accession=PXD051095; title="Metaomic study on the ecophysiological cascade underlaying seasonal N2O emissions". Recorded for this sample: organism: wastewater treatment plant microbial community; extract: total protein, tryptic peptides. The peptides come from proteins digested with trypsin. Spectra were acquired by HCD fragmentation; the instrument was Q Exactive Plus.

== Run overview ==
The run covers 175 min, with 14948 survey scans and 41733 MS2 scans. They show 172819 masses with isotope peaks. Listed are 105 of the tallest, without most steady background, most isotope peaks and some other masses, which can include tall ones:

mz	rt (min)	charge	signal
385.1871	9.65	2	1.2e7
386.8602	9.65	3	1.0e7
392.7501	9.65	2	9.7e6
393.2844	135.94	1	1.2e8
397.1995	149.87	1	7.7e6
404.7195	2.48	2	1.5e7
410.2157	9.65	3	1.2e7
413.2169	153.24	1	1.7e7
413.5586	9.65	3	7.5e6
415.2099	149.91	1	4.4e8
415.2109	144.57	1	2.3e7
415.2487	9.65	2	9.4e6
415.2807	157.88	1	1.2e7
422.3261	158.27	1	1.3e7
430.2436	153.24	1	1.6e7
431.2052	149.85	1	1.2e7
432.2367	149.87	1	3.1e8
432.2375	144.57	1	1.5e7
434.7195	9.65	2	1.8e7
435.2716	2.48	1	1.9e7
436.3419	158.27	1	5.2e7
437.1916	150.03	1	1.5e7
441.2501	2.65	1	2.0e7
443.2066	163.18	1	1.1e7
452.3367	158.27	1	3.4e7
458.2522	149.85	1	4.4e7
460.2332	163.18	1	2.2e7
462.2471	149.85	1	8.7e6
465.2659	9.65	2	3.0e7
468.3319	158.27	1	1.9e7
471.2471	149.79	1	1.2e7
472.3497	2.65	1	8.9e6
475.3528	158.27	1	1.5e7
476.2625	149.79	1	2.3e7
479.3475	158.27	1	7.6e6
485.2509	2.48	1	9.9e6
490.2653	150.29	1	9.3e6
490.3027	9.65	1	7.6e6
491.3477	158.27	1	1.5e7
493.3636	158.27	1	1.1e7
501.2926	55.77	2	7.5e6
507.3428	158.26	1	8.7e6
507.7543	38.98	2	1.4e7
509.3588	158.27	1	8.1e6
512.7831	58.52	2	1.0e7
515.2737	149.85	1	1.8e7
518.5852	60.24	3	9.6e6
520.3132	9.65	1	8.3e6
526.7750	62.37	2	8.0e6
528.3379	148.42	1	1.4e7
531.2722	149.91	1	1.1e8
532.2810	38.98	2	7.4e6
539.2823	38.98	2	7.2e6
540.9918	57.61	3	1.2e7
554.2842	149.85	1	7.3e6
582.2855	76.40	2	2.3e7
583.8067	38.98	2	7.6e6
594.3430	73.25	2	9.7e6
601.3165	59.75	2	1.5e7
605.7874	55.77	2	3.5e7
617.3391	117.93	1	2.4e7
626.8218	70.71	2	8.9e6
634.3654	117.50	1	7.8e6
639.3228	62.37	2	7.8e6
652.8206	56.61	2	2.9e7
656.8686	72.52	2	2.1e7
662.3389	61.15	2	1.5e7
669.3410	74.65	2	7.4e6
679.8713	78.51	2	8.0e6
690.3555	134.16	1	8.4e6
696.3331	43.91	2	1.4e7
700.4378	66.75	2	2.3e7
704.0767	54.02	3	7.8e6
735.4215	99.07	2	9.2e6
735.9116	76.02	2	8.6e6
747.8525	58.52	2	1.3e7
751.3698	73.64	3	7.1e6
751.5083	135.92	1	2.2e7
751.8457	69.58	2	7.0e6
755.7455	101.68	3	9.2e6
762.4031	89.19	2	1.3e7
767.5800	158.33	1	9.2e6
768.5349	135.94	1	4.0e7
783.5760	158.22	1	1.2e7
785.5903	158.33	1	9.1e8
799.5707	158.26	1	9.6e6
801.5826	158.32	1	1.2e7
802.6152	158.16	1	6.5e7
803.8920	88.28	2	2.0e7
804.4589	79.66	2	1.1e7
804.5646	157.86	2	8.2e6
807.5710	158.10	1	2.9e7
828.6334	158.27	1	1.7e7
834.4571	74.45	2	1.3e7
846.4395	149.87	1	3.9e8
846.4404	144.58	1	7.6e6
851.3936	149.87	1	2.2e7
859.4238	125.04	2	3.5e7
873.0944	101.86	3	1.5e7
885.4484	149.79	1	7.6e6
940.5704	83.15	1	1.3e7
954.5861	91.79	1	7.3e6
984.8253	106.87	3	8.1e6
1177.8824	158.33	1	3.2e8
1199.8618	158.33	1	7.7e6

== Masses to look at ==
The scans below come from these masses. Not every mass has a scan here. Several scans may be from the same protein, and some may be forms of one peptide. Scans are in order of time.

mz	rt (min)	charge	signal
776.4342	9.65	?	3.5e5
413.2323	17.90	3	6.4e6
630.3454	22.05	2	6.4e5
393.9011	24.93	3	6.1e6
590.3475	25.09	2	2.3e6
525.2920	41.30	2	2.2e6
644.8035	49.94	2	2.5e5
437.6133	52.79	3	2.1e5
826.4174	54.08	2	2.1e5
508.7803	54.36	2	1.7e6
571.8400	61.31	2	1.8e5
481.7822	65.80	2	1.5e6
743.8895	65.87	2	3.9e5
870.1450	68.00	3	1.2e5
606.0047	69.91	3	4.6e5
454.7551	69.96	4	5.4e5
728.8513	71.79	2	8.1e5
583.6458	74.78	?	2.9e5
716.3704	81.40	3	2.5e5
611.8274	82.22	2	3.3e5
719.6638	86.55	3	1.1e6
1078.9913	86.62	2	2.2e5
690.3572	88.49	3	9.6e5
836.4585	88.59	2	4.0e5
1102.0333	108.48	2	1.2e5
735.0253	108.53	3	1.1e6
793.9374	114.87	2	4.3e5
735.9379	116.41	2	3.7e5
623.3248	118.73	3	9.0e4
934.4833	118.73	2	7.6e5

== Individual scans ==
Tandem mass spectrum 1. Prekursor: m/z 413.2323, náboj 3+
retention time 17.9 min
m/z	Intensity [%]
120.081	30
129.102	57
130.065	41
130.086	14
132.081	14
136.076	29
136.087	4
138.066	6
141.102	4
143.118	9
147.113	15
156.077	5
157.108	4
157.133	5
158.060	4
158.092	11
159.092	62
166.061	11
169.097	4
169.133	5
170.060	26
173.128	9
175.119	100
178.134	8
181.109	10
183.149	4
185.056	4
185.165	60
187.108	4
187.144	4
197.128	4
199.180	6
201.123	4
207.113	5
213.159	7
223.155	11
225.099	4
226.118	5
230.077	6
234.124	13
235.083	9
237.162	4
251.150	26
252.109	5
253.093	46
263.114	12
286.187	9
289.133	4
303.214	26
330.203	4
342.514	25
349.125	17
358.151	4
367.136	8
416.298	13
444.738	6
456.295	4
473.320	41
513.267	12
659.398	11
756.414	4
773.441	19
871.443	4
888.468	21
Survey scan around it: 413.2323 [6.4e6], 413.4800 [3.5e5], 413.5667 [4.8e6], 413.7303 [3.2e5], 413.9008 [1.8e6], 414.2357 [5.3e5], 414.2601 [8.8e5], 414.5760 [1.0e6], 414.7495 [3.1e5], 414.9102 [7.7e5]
Fragment ions:
175.119 → y1 +R
303.214 → y2 +K
416.298 → y3 +I
473.320 → y4 +G
237.162 → y4 2+
659.398 → y5 +W
330.203 → y5 2+
773.441 → y6 +N
888.468 → y7 +D
444.738 → y7 2+
513.267 → y8 2+ +H
342.514 → y8 3+
213.159 → b2 +VL
157.108 → y1-H2O
158.092 → y1-NH3
286.187 → y2-NH3
456.295 → y4-NH3
756.414 → y6-NH3
871.443 → y7-NH3
185.165 → a2
223.155 → int(LH-CO)
225.099 → int(HD-CO)
230.077 → int(DN)
251.150 → int(LH)
253.093 → int(HD)
358.151 → int(NWG)
367.136 → int(HDN)
159.092 → imm W
Top hit: VLHDNWGIKR
P(correct): 99%
Also possible: -
Protein: a variant or close relative of Glyceraldehyde-3-phosphate dehydrogenase (gap, A0ABX1TS48, Candidatus Accumulibacter)

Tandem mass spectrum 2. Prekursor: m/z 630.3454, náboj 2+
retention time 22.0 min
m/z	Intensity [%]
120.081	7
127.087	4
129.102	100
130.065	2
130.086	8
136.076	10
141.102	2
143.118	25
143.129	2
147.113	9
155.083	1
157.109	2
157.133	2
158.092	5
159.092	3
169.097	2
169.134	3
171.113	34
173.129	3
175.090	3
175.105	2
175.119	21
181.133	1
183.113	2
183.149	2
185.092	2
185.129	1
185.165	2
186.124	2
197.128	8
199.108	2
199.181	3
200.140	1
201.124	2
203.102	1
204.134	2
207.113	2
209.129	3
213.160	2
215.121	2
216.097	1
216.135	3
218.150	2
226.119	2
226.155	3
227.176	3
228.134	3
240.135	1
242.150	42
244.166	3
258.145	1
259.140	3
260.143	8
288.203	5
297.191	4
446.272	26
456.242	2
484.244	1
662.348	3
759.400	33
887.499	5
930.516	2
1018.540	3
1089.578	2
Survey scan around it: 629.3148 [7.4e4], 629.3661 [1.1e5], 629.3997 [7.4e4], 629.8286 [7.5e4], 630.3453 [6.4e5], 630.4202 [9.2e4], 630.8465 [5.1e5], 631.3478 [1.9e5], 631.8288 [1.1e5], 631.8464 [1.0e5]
Fragment ions:
175.119 → y1 +R
446.272 → y4 +GLT
662.348 → y6 +TD
759.400 → y7 +P
887.499 → y8 +K
1018.540 → y9 +M
1089.578 → y10 +A
171.113 → b2 +AV
242.150 → b3 +A
157.109 → y1-H2O
158.092 → y1-NH3
259.140 → y2-NH3
484.244 → b10-NH3 2+
143.118 → a2
199.108 → int(PT)
226.155 → int(KP)
260.143 → int(MK)
Top hit: AVAMKPTDGLTR
P(correct): 99%
Also possible: -
Protein: ATP synthase subunit beta (atpD, R4YVN3, Candidatus Neomicrothrix)

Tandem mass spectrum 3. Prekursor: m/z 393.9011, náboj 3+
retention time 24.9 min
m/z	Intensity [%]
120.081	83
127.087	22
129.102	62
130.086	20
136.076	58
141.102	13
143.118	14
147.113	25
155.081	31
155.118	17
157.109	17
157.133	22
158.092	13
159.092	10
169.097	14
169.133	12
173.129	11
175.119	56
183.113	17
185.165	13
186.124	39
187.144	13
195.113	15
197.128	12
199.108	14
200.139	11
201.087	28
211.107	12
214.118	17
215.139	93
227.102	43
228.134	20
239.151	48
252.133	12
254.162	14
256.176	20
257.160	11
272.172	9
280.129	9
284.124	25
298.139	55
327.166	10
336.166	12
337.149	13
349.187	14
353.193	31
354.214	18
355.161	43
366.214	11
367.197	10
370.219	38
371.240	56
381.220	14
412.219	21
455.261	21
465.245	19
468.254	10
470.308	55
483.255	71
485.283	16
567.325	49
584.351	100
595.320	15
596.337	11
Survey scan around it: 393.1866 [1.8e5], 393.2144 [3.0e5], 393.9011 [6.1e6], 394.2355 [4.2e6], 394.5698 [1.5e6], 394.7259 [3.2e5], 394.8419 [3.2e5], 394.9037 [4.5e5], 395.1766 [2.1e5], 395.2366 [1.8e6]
Fragment ions:
215.139 → y2 +PV
371.240 → y3 +R
470.308 → y4 +V
584.351 → y5 +N
186.124 → b2 +KG
412.219 → b4 +PE
483.255 → b5 +A
596.337 → b6 +L
197.128 → y2-H2O
354.214 → y3-NH3
567.325 → y5-NH3
169.097 → b2-NH3
465.245 → b5-H2O
455.261 → a5
280.129 → int(PEA-H2O)
284.124 → int(GPE)
298.139 → int(PEA)
355.161 → int(GPEA)
370.219 → int(NVR)
Top hit: KGPEALNVRPV
P(correct): 99%
Also possible: -
Protein: Cold-shock protein (cspC, R4YZ43, Candidatus Neomicrothrix)

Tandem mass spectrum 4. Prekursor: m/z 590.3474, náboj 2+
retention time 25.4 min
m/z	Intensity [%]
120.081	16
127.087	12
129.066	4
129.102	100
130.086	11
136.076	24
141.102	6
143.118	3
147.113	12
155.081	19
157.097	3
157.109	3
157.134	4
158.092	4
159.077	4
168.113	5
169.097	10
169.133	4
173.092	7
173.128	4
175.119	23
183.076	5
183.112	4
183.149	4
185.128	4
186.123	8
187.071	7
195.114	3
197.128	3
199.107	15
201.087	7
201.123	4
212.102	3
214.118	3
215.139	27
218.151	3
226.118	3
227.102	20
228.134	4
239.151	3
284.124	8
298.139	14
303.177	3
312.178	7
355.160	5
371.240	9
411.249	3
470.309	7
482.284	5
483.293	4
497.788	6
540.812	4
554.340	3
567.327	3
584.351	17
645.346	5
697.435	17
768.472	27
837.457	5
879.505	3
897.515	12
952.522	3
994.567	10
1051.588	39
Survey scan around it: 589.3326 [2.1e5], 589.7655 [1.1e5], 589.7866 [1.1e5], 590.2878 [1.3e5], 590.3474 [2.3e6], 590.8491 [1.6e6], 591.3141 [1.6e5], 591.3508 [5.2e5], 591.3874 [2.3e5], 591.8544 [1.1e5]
The same neutral mass as scan 3, at another charge. Shared peaks include that scan's b2, y2, y3, y4 and y5.
Fragment ions:
215.139 → y2 +PV
371.240 → y3 +R
470.309 → y4 +V
584.351 → y5 +N
697.435 → y6 +L
768.472 → y7 +A
897.515 → y8 +E
994.567 → y9 +P
497.788 → y9 2+
1051.588 → y10 +G
186.123 → b2 +KG
197.128 → y2-H2O
567.327 → y5-NH3
879.505 → y8-H2O
168.113 → b2-H2O
169.097 → b2-NH3
284.124 → int(GPE)
298.139 → int(PEA)
355.160 → int(GPEA)
Top hit: KGPEALNVRPV
P(correct): 99%
Also possible: -
Protein: Cold-shock protein (cspC, R4YZ43, Candidatus Neomicrothrix)

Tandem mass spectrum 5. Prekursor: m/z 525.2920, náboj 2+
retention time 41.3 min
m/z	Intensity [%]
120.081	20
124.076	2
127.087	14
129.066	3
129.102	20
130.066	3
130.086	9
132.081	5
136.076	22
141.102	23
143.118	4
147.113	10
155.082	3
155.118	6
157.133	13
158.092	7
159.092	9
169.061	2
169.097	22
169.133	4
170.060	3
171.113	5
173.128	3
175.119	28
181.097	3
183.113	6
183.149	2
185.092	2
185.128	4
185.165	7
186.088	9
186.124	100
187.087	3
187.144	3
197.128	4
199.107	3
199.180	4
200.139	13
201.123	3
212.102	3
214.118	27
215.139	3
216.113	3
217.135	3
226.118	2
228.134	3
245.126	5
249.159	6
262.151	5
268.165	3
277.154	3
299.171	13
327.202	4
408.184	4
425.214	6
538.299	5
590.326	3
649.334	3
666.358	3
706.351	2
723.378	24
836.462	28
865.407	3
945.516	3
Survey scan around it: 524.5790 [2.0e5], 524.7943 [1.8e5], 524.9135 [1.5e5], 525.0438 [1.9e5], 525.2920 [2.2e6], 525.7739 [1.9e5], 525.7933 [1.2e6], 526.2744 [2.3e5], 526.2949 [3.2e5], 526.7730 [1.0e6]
Fragment ions:
175.119 → y1 +R
262.151 → y2 +S
425.214 → y3 +Y
538.299 → y4 +I
666.358 → y5 +Q
723.378 → y6 +G
836.462 → y7 +I
214.118 → b2 +NV
327.202 → b3 +I
158.092 → y1-NH3
245.126 → y2-NH3
408.184 → y3-NH3
649.334 → y5-NH3
706.351 → y6-NH3
186.124 → a2
143.118 → int(IG-CO)
171.113 → int(IG)
186.088 → int(GQ)
249.159 → int(IY-CO)
277.154 → int(IY)
299.171 → int(IGQ)
136.076 → imm Y
Top hit: NVIGQIYSR
P(correct): 99%
Also possible: -
Protein: Nucleoside diphosphate kinase (ndk, A0A285BUL9, Nitrosomonas ureae)

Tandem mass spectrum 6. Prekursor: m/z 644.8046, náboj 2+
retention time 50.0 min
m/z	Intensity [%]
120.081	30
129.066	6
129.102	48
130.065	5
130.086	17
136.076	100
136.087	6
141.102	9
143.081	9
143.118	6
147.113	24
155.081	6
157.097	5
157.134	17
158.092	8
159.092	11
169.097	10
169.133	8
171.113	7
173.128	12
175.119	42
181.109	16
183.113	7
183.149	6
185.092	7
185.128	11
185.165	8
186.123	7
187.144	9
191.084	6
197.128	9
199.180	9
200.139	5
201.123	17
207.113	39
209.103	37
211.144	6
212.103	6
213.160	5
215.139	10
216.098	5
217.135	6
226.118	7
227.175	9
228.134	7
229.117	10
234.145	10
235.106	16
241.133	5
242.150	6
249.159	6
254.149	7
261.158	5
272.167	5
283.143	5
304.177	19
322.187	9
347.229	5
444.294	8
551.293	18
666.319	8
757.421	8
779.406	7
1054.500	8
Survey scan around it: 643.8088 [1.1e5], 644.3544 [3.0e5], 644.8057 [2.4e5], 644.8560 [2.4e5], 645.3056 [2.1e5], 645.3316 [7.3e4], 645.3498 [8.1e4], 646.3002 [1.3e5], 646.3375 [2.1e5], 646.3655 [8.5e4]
Fragment ions:
175.119 → y1 +R
551.293 → y4 +YNV
666.319 → y5 +D
779.406 → y6 +I
1054.500 → y9 +GSM
235.106 → b2 +YA
158.092 → y1-NH3
207.113 → a2
216.098 → int(AGS)
136.076 → imm Y
Top hit: YAGSMIDYNVR
P(correct): 99%
Also possible: -
Protein: nitrate reductase (quinone) (ACCUM_4068, A0A5S4EMW6, Candidatus Accumulibacter)

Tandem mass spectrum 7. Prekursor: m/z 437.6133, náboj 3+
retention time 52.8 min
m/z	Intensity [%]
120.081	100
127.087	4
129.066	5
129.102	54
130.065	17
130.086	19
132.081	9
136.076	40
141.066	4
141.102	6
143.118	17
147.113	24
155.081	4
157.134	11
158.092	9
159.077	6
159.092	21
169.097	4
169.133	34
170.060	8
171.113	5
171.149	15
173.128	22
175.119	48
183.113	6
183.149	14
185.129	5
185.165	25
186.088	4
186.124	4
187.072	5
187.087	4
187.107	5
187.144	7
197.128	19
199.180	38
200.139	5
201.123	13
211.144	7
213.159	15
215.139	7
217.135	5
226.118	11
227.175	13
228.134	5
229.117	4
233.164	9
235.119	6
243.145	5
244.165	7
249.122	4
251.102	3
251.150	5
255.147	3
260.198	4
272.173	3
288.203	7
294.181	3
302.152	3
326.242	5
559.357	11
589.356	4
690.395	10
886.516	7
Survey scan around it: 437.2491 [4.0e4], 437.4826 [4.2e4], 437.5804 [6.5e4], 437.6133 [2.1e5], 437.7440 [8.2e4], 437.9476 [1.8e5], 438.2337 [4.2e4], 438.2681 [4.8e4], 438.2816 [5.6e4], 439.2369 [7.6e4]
Fragment ions:
147.113 → y1 +K
559.357 → y5
690.395 → y6 +M
886.516 → y8 +PV
227.175 → b2 +IL
326.242 → b3 +V
129.102 → y1-H2O
130.086 → y1-NH3
199.180 → a2
Top hit: ILVVPVMGLNKK
P(correct): 99%
Also possible: -
Protein: Uncharacterized protein (SAMN06296273_0456, A0A285BVY4, Nitrosomonas ureae)

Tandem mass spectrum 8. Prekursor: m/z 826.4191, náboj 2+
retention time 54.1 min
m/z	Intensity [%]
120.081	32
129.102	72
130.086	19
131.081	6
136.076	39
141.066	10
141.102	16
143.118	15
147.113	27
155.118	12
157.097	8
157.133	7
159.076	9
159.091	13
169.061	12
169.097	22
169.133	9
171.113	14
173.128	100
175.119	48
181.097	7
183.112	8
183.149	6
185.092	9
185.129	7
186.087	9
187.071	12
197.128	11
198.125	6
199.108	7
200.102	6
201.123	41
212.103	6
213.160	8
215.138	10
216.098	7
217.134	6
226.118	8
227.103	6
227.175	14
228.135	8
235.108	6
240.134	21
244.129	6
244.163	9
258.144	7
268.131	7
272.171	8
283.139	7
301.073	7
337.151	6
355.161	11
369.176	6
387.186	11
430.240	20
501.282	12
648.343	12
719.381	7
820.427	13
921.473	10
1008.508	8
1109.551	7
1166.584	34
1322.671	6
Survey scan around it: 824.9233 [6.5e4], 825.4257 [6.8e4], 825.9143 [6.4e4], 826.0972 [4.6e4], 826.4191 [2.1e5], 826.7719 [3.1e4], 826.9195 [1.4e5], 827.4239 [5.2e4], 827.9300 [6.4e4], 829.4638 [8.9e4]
Fragment ions:
175.119 → y1 +R
430.240 → y4 +GPT
501.282 → y5 +A
648.343 → y6 +F
719.381 → y7 +A
820.427 → y8 +T
921.473 → y9 +T
1008.508 → y10 +S
1109.551 → y11 +T
1166.584 → y12 +G
1322.671 → y14 +GV
201.123 → b2 +SI
387.186 → b4 +EG
183.112 → b2-H2O
369.176 → b4-H2O
173.128 → a2
129.102 → int(GV-CO)
131.081 → int(GT-CO)
141.066 → int(GT-H2O)
157.097 → int(GV)
159.076 → int(GT)
169.061 → int(EG-H2O)
171.113 → int(PT-CO)
181.097 → int(PT-H2O)
187.071 → int(EG)
199.108 → int(PT)
226.118 → int(AGP)
240.134 → int(VGT-H2O)
258.144 → int(VGT)
120.081 → imm F
Top hit: SIEGVGTSTTAFAGPTR
P(correct): 99%
Also possible: -
Protein: Phage tail sheath family protein (E4Q23_10485, A0ABX1TV97, Candidatus Accumulibacter)

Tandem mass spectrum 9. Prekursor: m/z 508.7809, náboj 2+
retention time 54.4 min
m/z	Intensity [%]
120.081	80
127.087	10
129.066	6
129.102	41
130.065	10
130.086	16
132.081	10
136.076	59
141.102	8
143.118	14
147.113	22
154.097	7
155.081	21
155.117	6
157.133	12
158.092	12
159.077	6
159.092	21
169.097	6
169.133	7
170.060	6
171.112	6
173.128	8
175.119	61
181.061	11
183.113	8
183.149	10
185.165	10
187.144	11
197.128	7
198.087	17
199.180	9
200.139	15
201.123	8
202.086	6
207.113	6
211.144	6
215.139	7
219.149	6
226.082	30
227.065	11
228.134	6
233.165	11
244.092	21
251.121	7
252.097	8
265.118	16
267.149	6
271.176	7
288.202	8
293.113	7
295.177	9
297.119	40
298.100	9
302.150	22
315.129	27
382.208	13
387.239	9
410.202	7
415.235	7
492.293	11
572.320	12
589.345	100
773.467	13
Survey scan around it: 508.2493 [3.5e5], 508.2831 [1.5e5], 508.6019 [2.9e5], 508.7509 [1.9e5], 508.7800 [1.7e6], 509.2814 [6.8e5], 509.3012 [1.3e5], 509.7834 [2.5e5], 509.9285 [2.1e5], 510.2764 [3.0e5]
Fragment ions:
175.119 → y1 +R
288.202 → y2 +I
492.293 → y4 +GF
589.345 → y5 +P
295.177 → y5 2+
773.467 → y7 +AI
387.239 → y7 2+
244.092 → b2 +QD
315.129 → b3 +A
158.092 → y1-NH3
271.176 → y2-NH3
572.320 → y5-NH3
226.082 → b2-H2O
227.065 → b2-NH3
297.119 → b3-H2O
298.100 → b3-NH3
410.202 → b4-H2O
127.087 → int(PG-CO)
155.081 → int(PG)
183.149 → int(IP-CO)
211.144 → int(IP)
302.150 → int(PGF)
415.235 → int(IPGF)
120.081 → imm F
Top hit: QDAIPGFIR
P(correct): 99%
Also possible: -
Protein: Cytochrome c oxidase subunit 2 (SAMN05421863_102043, A0A1I4PIB4, Nitrosomonas communis)

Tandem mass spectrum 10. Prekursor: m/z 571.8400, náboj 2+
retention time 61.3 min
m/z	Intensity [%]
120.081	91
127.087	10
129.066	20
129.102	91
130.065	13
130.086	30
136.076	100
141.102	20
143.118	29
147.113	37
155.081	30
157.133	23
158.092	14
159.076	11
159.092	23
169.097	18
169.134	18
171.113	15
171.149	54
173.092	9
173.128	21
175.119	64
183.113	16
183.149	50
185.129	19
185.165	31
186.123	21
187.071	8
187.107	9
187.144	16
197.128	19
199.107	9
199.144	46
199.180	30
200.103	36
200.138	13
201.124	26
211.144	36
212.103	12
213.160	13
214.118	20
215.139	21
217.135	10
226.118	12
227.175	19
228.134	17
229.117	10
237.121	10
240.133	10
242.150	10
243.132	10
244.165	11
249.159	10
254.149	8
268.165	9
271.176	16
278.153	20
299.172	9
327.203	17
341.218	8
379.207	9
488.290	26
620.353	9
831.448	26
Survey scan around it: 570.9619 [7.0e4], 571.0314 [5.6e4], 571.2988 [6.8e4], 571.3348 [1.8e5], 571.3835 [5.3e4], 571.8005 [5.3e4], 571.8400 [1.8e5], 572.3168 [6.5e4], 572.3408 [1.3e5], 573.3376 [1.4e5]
Fragment ions:
175.119 → y1 +R
379.207 → y3 +GF
620.353 → y6 +GAI
831.448 → y8 +PN
199.144 → b2 +VV
158.092 → y1-NH3
171.149 → a2
242.150 → int(GAI)
299.172 → int(GAIG)
120.081 → imm F
Top hit: VVLPNGAIGFR
P(correct): 98%
Also possible: -
Protein: a variant or close relative of nitrate reductase (quinone) (ACCUM_4068, A0A5S4EMW6, Candidatus Accumulibacter)

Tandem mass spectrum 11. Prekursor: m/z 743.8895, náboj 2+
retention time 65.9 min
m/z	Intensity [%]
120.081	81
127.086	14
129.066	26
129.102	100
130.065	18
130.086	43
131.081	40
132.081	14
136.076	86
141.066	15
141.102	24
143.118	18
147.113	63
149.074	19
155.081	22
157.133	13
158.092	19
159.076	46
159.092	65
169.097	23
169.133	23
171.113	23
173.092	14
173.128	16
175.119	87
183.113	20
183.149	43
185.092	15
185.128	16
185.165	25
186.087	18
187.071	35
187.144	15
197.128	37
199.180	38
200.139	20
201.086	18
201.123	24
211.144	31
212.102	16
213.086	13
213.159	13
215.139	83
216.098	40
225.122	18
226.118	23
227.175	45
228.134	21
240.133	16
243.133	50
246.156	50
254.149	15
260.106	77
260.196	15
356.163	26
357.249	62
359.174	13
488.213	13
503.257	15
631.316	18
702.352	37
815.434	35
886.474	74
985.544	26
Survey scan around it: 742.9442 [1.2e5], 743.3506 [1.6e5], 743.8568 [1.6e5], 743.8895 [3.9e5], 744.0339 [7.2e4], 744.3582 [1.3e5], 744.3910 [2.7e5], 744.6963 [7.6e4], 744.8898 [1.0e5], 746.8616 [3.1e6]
Fragment ions:
175.119 → y1 +R
246.156 → y2 +A
503.257 → y5 +AGE
631.316 → y6 +Q
702.352 → y7 +A
815.434 → y8 +L
886.474 → y9 +A
985.544 → y10 +V
243.133 → b2 +EI
158.092 → y1-NH3
225.122 → b2-H2O
356.163 → b3-H2O
215.139 → a2
359.174 → int(MQV)
Top hit: EIMQVALAQAGEAR
P(correct): 99%
Also possible: -
Protein: Polyribonucleotide nucleotidyltransferase (pnp, A0A5S4EMD7, Candidatus Accumulibacter)

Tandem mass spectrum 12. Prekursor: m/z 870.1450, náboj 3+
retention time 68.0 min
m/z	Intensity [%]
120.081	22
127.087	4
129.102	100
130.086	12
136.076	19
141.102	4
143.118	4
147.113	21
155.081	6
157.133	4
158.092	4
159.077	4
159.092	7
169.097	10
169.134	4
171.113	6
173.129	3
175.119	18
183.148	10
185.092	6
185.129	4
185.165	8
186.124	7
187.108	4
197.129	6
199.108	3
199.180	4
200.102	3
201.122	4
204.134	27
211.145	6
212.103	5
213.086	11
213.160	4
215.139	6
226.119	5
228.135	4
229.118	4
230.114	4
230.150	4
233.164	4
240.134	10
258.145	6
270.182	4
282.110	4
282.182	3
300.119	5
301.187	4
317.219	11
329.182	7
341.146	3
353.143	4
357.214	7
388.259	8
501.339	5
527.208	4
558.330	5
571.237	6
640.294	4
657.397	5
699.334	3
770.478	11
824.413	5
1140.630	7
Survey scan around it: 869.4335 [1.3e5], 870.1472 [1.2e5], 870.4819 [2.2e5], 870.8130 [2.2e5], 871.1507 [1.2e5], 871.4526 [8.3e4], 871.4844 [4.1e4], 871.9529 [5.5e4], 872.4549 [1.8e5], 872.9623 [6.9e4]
Fragment ions:
147.113 → y1 +K
204.134 → y2 +G
317.219 → y3 +I
388.259 → y4 +A
501.339 → y5 +L
230.150 → b2 +KT
301.187 → b3 +A
558.330 → b6 +SGI
657.397 → b7 +V
770.478 → b8 +I
1140.630 → b12
129.102 → y1-H2O
130.086 → y1-NH3
186.124 → y2-H2O
187.108 → y2-NH3
212.103 → int(SAA-H2O)
230.114 → int(SAA)
240.134 → int(SGI-H2O)
258.145 → int(SGI)
270.182 → int(GIV)
282.110 → int(PDS-H2O)
300.119 → int(PDS)
329.182 → int(AEK)
341.146 → int(PDQ)
357.214 → int(SGIV)
527.208 → int(PDQGE)
571.237 → int(PDSAAE)
640.294 → int(PDQGEI)
Top hit: KTASGIVIPDSAAEKPDQGEILAIGK
P(correct): 90%
Also possible: -
Protein: Co-chaperonin GroES (groES, A0A0S3AG00, Nitrosomonas ureae)

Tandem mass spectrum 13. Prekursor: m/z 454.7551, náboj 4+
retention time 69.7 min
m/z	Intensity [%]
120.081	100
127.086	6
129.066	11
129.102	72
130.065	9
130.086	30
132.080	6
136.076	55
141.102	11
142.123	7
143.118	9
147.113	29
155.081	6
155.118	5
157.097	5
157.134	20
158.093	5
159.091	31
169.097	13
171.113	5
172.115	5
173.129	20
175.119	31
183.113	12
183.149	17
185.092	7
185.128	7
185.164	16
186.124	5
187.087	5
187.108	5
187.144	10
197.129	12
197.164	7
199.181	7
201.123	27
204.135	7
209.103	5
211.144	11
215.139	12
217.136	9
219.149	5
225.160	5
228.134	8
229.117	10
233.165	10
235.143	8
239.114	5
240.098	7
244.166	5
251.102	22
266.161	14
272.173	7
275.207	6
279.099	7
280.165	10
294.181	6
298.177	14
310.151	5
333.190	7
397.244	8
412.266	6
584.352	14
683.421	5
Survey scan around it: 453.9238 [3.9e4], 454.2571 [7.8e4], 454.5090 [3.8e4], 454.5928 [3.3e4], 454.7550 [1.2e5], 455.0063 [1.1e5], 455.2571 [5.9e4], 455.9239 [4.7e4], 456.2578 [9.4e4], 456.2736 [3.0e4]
Fragment ions:
147.113 → y1 +K
275.207 → y2 +K
412.266 → y3 +H
584.352 → y5 +TA
683.421 → y6 +V
215.139 → b2 +IT
129.102 → y1-H2O
130.086 → y1-NH3
197.129 → b2-H2O
298.177 → b3-H2O
397.244 → b4-H2O
187.144 → a2
310.151 → int(TAH)
136.076 → imm Y
Top hit: ITTVQQAIDYVTAHKK
P(correct): 90%
Also possible: -
Protein: Acyl carrier protein (acpP, A0A080LSR1, Candidatus Accumulibacter)

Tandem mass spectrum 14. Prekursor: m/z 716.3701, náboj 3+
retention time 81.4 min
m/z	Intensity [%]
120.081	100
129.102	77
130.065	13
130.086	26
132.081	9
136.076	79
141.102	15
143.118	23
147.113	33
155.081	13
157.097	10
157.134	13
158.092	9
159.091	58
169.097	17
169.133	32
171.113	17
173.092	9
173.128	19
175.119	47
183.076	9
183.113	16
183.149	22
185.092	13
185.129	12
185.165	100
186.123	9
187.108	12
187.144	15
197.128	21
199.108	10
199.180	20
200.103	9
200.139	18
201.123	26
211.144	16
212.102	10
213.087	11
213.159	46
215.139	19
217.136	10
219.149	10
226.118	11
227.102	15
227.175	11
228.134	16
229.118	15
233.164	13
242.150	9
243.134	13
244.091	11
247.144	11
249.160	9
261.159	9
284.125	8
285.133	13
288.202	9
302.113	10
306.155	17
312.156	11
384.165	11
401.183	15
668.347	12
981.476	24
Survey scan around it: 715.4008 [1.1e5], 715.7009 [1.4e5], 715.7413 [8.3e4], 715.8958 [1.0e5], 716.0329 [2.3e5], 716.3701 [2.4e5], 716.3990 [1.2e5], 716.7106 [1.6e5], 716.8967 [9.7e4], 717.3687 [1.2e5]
Fragment ions: no ion series assigned
Top hit: unassigned

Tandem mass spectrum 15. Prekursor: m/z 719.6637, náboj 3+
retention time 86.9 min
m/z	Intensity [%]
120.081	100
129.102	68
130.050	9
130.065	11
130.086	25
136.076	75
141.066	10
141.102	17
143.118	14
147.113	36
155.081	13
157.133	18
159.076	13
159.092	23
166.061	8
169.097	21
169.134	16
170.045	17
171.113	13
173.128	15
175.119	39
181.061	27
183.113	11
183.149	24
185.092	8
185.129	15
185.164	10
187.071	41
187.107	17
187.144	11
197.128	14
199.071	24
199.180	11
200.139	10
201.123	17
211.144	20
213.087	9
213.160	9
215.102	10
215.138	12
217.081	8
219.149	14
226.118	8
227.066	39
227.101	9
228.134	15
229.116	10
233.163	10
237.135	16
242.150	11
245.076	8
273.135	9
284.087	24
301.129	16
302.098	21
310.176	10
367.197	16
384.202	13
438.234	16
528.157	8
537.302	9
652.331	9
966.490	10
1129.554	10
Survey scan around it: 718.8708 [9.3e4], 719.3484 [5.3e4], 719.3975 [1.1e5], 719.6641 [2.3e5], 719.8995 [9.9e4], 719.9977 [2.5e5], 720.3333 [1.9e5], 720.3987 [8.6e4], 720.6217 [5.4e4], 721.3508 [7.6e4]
Fragment ions:
147.113 → y1 +K
310.176 → y2 +Y
367.197 → y3 +G
438.234 → y4 +A
537.302 → y5 +V
652.331 → y6 +D
966.490 → y9 +SNI
1129.554 → y10 +Y
245.076 → b2 +ED
302.098 → b3 +G
129.102 → y1-H2O
130.086 → y1-NH3
227.066 → b2-H2O
284.087 → b3-H2O
528.157 → b5-H2O
217.081 → a2
228.134 → int(VAG)
384.202 → int(FVH)
120.081 → imm F
136.076 → imm Y
Top hit: EDGEDVFVHYSNIDVAGYK
P(correct): 99%
Also possible: -
Protein: Cold-shock protein (cspC, R4YZ43, Candidatus Neomicrothrix)

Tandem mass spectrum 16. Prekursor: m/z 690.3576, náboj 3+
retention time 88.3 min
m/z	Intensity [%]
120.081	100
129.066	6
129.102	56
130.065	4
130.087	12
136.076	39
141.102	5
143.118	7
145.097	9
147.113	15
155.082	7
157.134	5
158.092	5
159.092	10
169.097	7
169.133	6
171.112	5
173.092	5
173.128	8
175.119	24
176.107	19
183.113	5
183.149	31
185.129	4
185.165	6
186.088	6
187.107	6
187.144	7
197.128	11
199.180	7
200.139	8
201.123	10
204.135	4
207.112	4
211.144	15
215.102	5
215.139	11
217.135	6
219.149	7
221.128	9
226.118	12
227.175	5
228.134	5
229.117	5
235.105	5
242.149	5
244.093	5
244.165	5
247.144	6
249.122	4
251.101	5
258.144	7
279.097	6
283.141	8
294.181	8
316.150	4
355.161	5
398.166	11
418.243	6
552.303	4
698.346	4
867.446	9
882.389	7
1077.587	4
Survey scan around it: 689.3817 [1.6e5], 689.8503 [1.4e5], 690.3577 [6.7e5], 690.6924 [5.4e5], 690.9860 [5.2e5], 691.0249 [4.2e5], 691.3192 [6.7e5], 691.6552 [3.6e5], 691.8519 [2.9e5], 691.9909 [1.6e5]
Fragment ions:
147.113 → y1 +K
552.303 → y4 +YIE
867.446 → y7 +TVD
1077.587 → y9 +PL
173.092 → b2 +TA
228.134 → b5 2+ +KPG
698.346 → b7 +QD
129.102 → y1-H2O
130.087 → y1-NH3
258.144 → y2-H2O
155.082 → b2-H2O
145.097 → a2
283.141 → int(PGQ)
316.150 → int(TVD)
398.166 → int(PGQD)
120.081 → imm F
136.076 → imm Y
Top hit: TAKPGQDFFPLTVDYIEK
P(correct): 90%
Also possible: -
Protein: a variant or close relative of Polyribonucleotide nucleotidyltransferase (pnp, A0A5S4EMD7, Candidatus Accumulibacter)

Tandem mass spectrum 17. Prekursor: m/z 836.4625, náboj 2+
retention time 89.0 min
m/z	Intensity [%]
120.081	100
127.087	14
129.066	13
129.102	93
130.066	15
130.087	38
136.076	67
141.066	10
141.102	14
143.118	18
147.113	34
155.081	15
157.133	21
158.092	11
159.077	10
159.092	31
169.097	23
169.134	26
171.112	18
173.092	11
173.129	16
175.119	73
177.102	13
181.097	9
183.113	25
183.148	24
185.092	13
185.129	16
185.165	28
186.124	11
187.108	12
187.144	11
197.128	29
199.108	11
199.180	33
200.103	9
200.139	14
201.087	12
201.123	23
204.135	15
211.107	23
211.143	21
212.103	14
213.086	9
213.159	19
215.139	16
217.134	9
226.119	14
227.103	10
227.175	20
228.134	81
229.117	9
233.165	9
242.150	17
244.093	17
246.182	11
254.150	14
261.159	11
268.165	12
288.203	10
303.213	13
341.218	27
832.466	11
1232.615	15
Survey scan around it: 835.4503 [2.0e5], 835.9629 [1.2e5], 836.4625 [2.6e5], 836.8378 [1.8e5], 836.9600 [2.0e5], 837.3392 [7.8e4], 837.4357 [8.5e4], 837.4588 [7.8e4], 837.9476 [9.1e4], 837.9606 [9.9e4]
Fragment ions:
175.119 → y1 +R
832.466 → y7
1232.615 → y11
228.134 → b2 +VQ
341.218 → b3 +L
158.092 → y1-NH3
211.107 → b2-NH3
200.139 → a2
120.081 → imm F
Top hit: VQLVGDDLFVTNPVR
P(correct): 75%
Also possible: -
Protein: Enolase (eno, R4YYD2, Candidatus Neomicrothrix), if the peptide is right

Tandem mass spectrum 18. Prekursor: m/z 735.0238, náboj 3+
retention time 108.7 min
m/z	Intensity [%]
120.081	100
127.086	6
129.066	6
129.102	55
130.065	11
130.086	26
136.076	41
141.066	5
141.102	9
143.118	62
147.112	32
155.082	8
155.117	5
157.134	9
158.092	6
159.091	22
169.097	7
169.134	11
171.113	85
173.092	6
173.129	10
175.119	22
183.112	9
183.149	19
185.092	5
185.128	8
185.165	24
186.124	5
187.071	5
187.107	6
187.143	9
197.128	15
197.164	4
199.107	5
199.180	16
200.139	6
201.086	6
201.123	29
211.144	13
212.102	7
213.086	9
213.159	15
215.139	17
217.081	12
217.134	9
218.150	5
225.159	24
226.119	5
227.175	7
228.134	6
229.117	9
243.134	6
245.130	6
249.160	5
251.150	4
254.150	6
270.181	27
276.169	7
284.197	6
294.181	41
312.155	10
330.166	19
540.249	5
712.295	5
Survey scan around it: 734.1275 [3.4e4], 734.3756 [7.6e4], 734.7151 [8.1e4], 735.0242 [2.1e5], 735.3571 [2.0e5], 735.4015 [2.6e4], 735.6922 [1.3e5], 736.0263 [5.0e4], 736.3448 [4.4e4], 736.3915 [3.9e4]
Fragment ions:
147.112 → y1 +K
294.181 → y2 +F
540.249 → y4 +MD
712.295 → y6 +GD
171.113 → b2 +VA
270.181 → b3 +V
129.102 → y1-H2O
130.086 → y1-NH3
276.169 → y2-H2O
143.118 → a2
284.197 → int(AVL)
312.155 → int(LTD-H2O)
330.166 → int(LTD)
120.081 → imm F
Top hit: VAVLTDILGDEDHLGDMDFK
P(correct): 90%
Also possible: -
Protein: a variant or close relative of Polyribonucleotide nucleotidyltransferase (pnp, A0A5S4EMD7, Candidatus Accumulibacter)

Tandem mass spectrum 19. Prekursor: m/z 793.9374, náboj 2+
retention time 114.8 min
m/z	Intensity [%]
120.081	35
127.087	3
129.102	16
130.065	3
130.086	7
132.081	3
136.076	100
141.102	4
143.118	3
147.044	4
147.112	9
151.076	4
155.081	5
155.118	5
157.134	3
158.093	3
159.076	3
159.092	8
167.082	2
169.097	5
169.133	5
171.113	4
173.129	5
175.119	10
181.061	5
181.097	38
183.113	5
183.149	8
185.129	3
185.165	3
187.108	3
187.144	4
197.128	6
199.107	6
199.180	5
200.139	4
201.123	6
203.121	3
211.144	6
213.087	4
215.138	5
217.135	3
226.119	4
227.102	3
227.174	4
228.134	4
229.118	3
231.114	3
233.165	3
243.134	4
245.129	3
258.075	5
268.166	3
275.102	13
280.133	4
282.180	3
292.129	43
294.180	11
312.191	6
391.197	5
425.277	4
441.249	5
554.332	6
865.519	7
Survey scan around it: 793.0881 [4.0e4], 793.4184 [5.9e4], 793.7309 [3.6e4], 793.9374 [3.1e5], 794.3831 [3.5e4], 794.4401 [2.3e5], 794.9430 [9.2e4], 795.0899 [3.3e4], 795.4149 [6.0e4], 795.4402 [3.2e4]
Fragment ions:
147.112 → y1 +K
294.180 → y2 +F
441.249 → y3 +F
554.332 → y4 +L
865.519 → y7 +PTI
292.129 → b2 +YQ
391.197 → b3 +V
129.102 → y1-H2O
130.086 → y1-NH3
275.102 → b2-NH3
171.113 → int(PT-CO)
173.129 → int(SI-CO)
181.097 → int(PT-H2O)
183.113 → int(SI-H2O)
183.149 → int(IP-CO)
187.144 → int(TI-CO)
197.128 → int(TI-H2O)
199.107 → int(PT)
199.180 → int(IL-CO)
200.139 → int(QV-CO)
201.123 → int(SI)
203.121 → int(VM-CO)
211.144 → int(IP)
215.138 → int(TI)
227.174 → int(IL)
228.134 → int(QV)
231.114 → int(VM)
312.191 → int(IPT)
425.277 → int(IPTI)
120.081 → imm F
136.076 → imm Y
Top hit: YQVMSIPTILFFK
P(correct): 99%
Also possible: -
Protein: Thioredoxin (trxA, A0A0K2GBA9, Nitrospira moscoviensis)

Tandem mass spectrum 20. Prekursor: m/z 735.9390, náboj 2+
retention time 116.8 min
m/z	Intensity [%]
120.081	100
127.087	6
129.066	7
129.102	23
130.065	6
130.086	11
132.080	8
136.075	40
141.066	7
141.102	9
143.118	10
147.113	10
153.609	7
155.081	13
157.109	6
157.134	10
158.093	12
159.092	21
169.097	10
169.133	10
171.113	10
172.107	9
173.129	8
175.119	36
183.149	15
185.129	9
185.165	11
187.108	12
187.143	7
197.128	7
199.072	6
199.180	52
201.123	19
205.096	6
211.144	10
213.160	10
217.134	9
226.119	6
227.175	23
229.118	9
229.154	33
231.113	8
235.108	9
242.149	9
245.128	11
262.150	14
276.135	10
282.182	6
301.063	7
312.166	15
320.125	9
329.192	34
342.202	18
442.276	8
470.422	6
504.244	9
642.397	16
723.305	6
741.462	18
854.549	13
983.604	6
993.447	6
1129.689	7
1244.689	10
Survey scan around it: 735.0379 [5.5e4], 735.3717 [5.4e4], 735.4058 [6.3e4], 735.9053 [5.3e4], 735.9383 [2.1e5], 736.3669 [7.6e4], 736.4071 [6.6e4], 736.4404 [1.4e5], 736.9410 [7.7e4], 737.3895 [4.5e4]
Fragment ions:
175.119 → y1 +R
329.192 → y3 +PG
442.276 → y4 +L
642.397 → y6 +SI
741.462 → y7 +V
854.549 → y8 +I
1129.689 → y11 +FGA
1244.689 → y12 +D
227.175 → b2 +LL
342.202 → b3 +D
157.109 → y1-H2O
158.093 → y1-NH3
312.166 → y3-NH3
199.180 → a2
127.087 → int(PG-CO)
129.066 → int(GA)
155.081 → int(PG)
157.134 → int(AI-CO)
169.097 → int(VS-H2O)
173.129 → int(SI-CO)
183.149 → int(LP-CO)
185.129 → int(AI)
185.165 → int(IV-CO)
187.108 → int(VS)
201.123 → int(SI)
205.096 → int(FG)
211.144 → int(LP)
213.160 → int(IV)
229.118 → int(LD)
242.149 → int(GAI)
276.135 → int(FGA)
320.125 → int(DFG)
120.081 → imm F
Top hit: LLDFGAIVSILPGR
P(correct): 99%
Also possible: -
Protein: Polyribonucleotide nucleotidyltransferase (pnp, A0A5S4EMD7, Candidatus Accumulibacter)

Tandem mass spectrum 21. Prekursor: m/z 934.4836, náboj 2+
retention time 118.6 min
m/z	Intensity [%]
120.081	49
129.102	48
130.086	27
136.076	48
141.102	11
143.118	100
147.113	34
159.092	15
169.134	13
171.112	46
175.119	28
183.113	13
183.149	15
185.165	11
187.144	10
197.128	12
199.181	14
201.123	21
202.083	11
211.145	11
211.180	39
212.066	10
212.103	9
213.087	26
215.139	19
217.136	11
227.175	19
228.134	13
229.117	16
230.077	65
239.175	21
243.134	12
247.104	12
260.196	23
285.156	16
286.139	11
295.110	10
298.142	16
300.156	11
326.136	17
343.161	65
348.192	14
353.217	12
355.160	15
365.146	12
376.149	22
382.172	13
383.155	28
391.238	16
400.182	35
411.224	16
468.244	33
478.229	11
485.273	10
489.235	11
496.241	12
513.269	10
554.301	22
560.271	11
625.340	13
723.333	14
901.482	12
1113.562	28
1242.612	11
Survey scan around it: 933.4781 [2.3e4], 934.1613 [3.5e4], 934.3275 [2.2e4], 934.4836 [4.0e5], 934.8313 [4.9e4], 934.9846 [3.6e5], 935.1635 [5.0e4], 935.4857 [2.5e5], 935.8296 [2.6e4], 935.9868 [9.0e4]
Fragment ions:
147.113 → y1 +K
260.196 → y2 +L
391.238 → y3 +M
554.301 → y4 +Y
625.340 → y5 +A
901.482 → y7 +YL
1113.562 → y9 +PD
1242.612 → y10 +E
171.112 → b2 +GI
285.156 → b3 +N
400.182 → b4 +D
513.269 → b5 +L
129.102 → y1-H2O
130.086 → y1-NH3
382.172 → b4-H2O
383.155 → b4-NH3
496.241 → b5-NH3
143.118 → a2
485.273 → a5
343.161 → int(IND)
348.192 → int(YLA)
376.149 → int(PDY)
489.235 → int(PDYL)
560.271 → int(PDYLA)
723.333 → int(PDYLAY)
136.076 → imm Y
Top hit: GINDLLEPDYLAYMLK
P(correct): 99%
Also possible: -
Protein: Glyceraldehyde-3-phosphate dehydrogenase (gap, A0ABX1TS48, Candidatus Accumulibacter)

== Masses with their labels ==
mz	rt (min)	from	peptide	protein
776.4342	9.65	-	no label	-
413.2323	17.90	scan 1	VLHDNWGIKR	a variant or close relative of gap
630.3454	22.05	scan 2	AVAMKPTDGLTR	atpD
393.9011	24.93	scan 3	KGPEALNVRPV	cspC
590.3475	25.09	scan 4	KGPEALNVRPV	cspC
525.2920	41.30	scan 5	NVIGQIYSR	ndk
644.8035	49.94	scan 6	YAGSMIDYNVR	nitrate reductase (quinone) (A0A5S4EMW6)
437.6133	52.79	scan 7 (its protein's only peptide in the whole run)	ILVVPVMGLNKK	Uncharacterized protein (A0A285BVY4) (rests on one peptide)
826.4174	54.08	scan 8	SIEGVGTSTTAFAGPTR	Phage tail sheath family protein (A0ABX1TV97)
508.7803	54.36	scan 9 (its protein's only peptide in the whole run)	QDAIPGFIR	Cytochrome c oxidase subunit 2 (A0A1I4PIB4) (rests on one peptide)
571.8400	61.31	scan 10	VVLPNGAIGFR	a variant or close relative of nitrate reductase (quinone) (A0A5S4EMW6)
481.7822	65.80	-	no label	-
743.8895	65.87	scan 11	EIMQVALAQAGEAR	pnp
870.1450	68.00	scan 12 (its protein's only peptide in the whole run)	KTASGIVIPDSAAEKPDQGEILAIGK	groES (rests on one peptide)
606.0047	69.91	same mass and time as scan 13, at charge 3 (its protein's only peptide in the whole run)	ITTVQQAIDYVTAHKK	acpP (rests on one peptide)
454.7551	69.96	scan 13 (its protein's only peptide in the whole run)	ITTVQQAIDYVTAHKK	acpP (rests on one peptide)
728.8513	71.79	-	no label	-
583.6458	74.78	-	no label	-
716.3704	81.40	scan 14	no label	-
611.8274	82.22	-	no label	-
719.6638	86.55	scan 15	EDGEDVFVHYSNIDVAGYK	cspC
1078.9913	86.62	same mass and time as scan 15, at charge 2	EDGEDVFVHYSNIDVAGYK	cspC
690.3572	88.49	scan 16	TAKPGQDFFPLTVDYIEK	a variant or close relative of pnp
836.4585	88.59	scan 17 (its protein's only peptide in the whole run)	VQLVGDDLFVTNPVR (uncertain)	eno, if the peptide is right (rests on one peptide)
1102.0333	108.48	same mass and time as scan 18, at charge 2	VAVLTDILGDEDHLGDMDFK	a variant or close relative of pnp
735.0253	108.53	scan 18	VAVLTDILGDEDHLGDMDFK	a variant or close relative of pnp
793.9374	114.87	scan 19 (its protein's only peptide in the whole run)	YQVMSIPTILFFK	trxA (rests on one peptide)
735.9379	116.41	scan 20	LLDFGAIVSILPGR	pnp
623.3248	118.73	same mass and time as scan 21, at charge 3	GINDLLEPDYLAYMLK	gap
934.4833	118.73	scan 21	GINDLLEPDYLAYMLK	gap

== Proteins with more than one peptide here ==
- Scans 1 and 21: 2 peptides of Glyceraldehyde-3-phosphate dehydrogenase (gap, A0ABX1TS48, Candidatus Accumulibacter) or of its close relatives.
- Scans 3, 4 and 15: 2 peptides of Cold-shock protein (cspC, R4YZ43, Candidatus Neomicrothrix). These scans cover residues 21-39 and 56-66 of its 66 residues.
- Scans 6 and 10: 2 peptides of nitrate reductase (quinone) (ACCUM_4068, A0A5S4EMW6, Candidatus Accumulibacter) or of its close relatives.
- Scans 11, 16, 18 and 20: 4 peptides of Polyribonucleotide nucleotidyltransferase (pnp, A0A5S4EMD7, Candidatus Accumulibacter) or of its close relatives.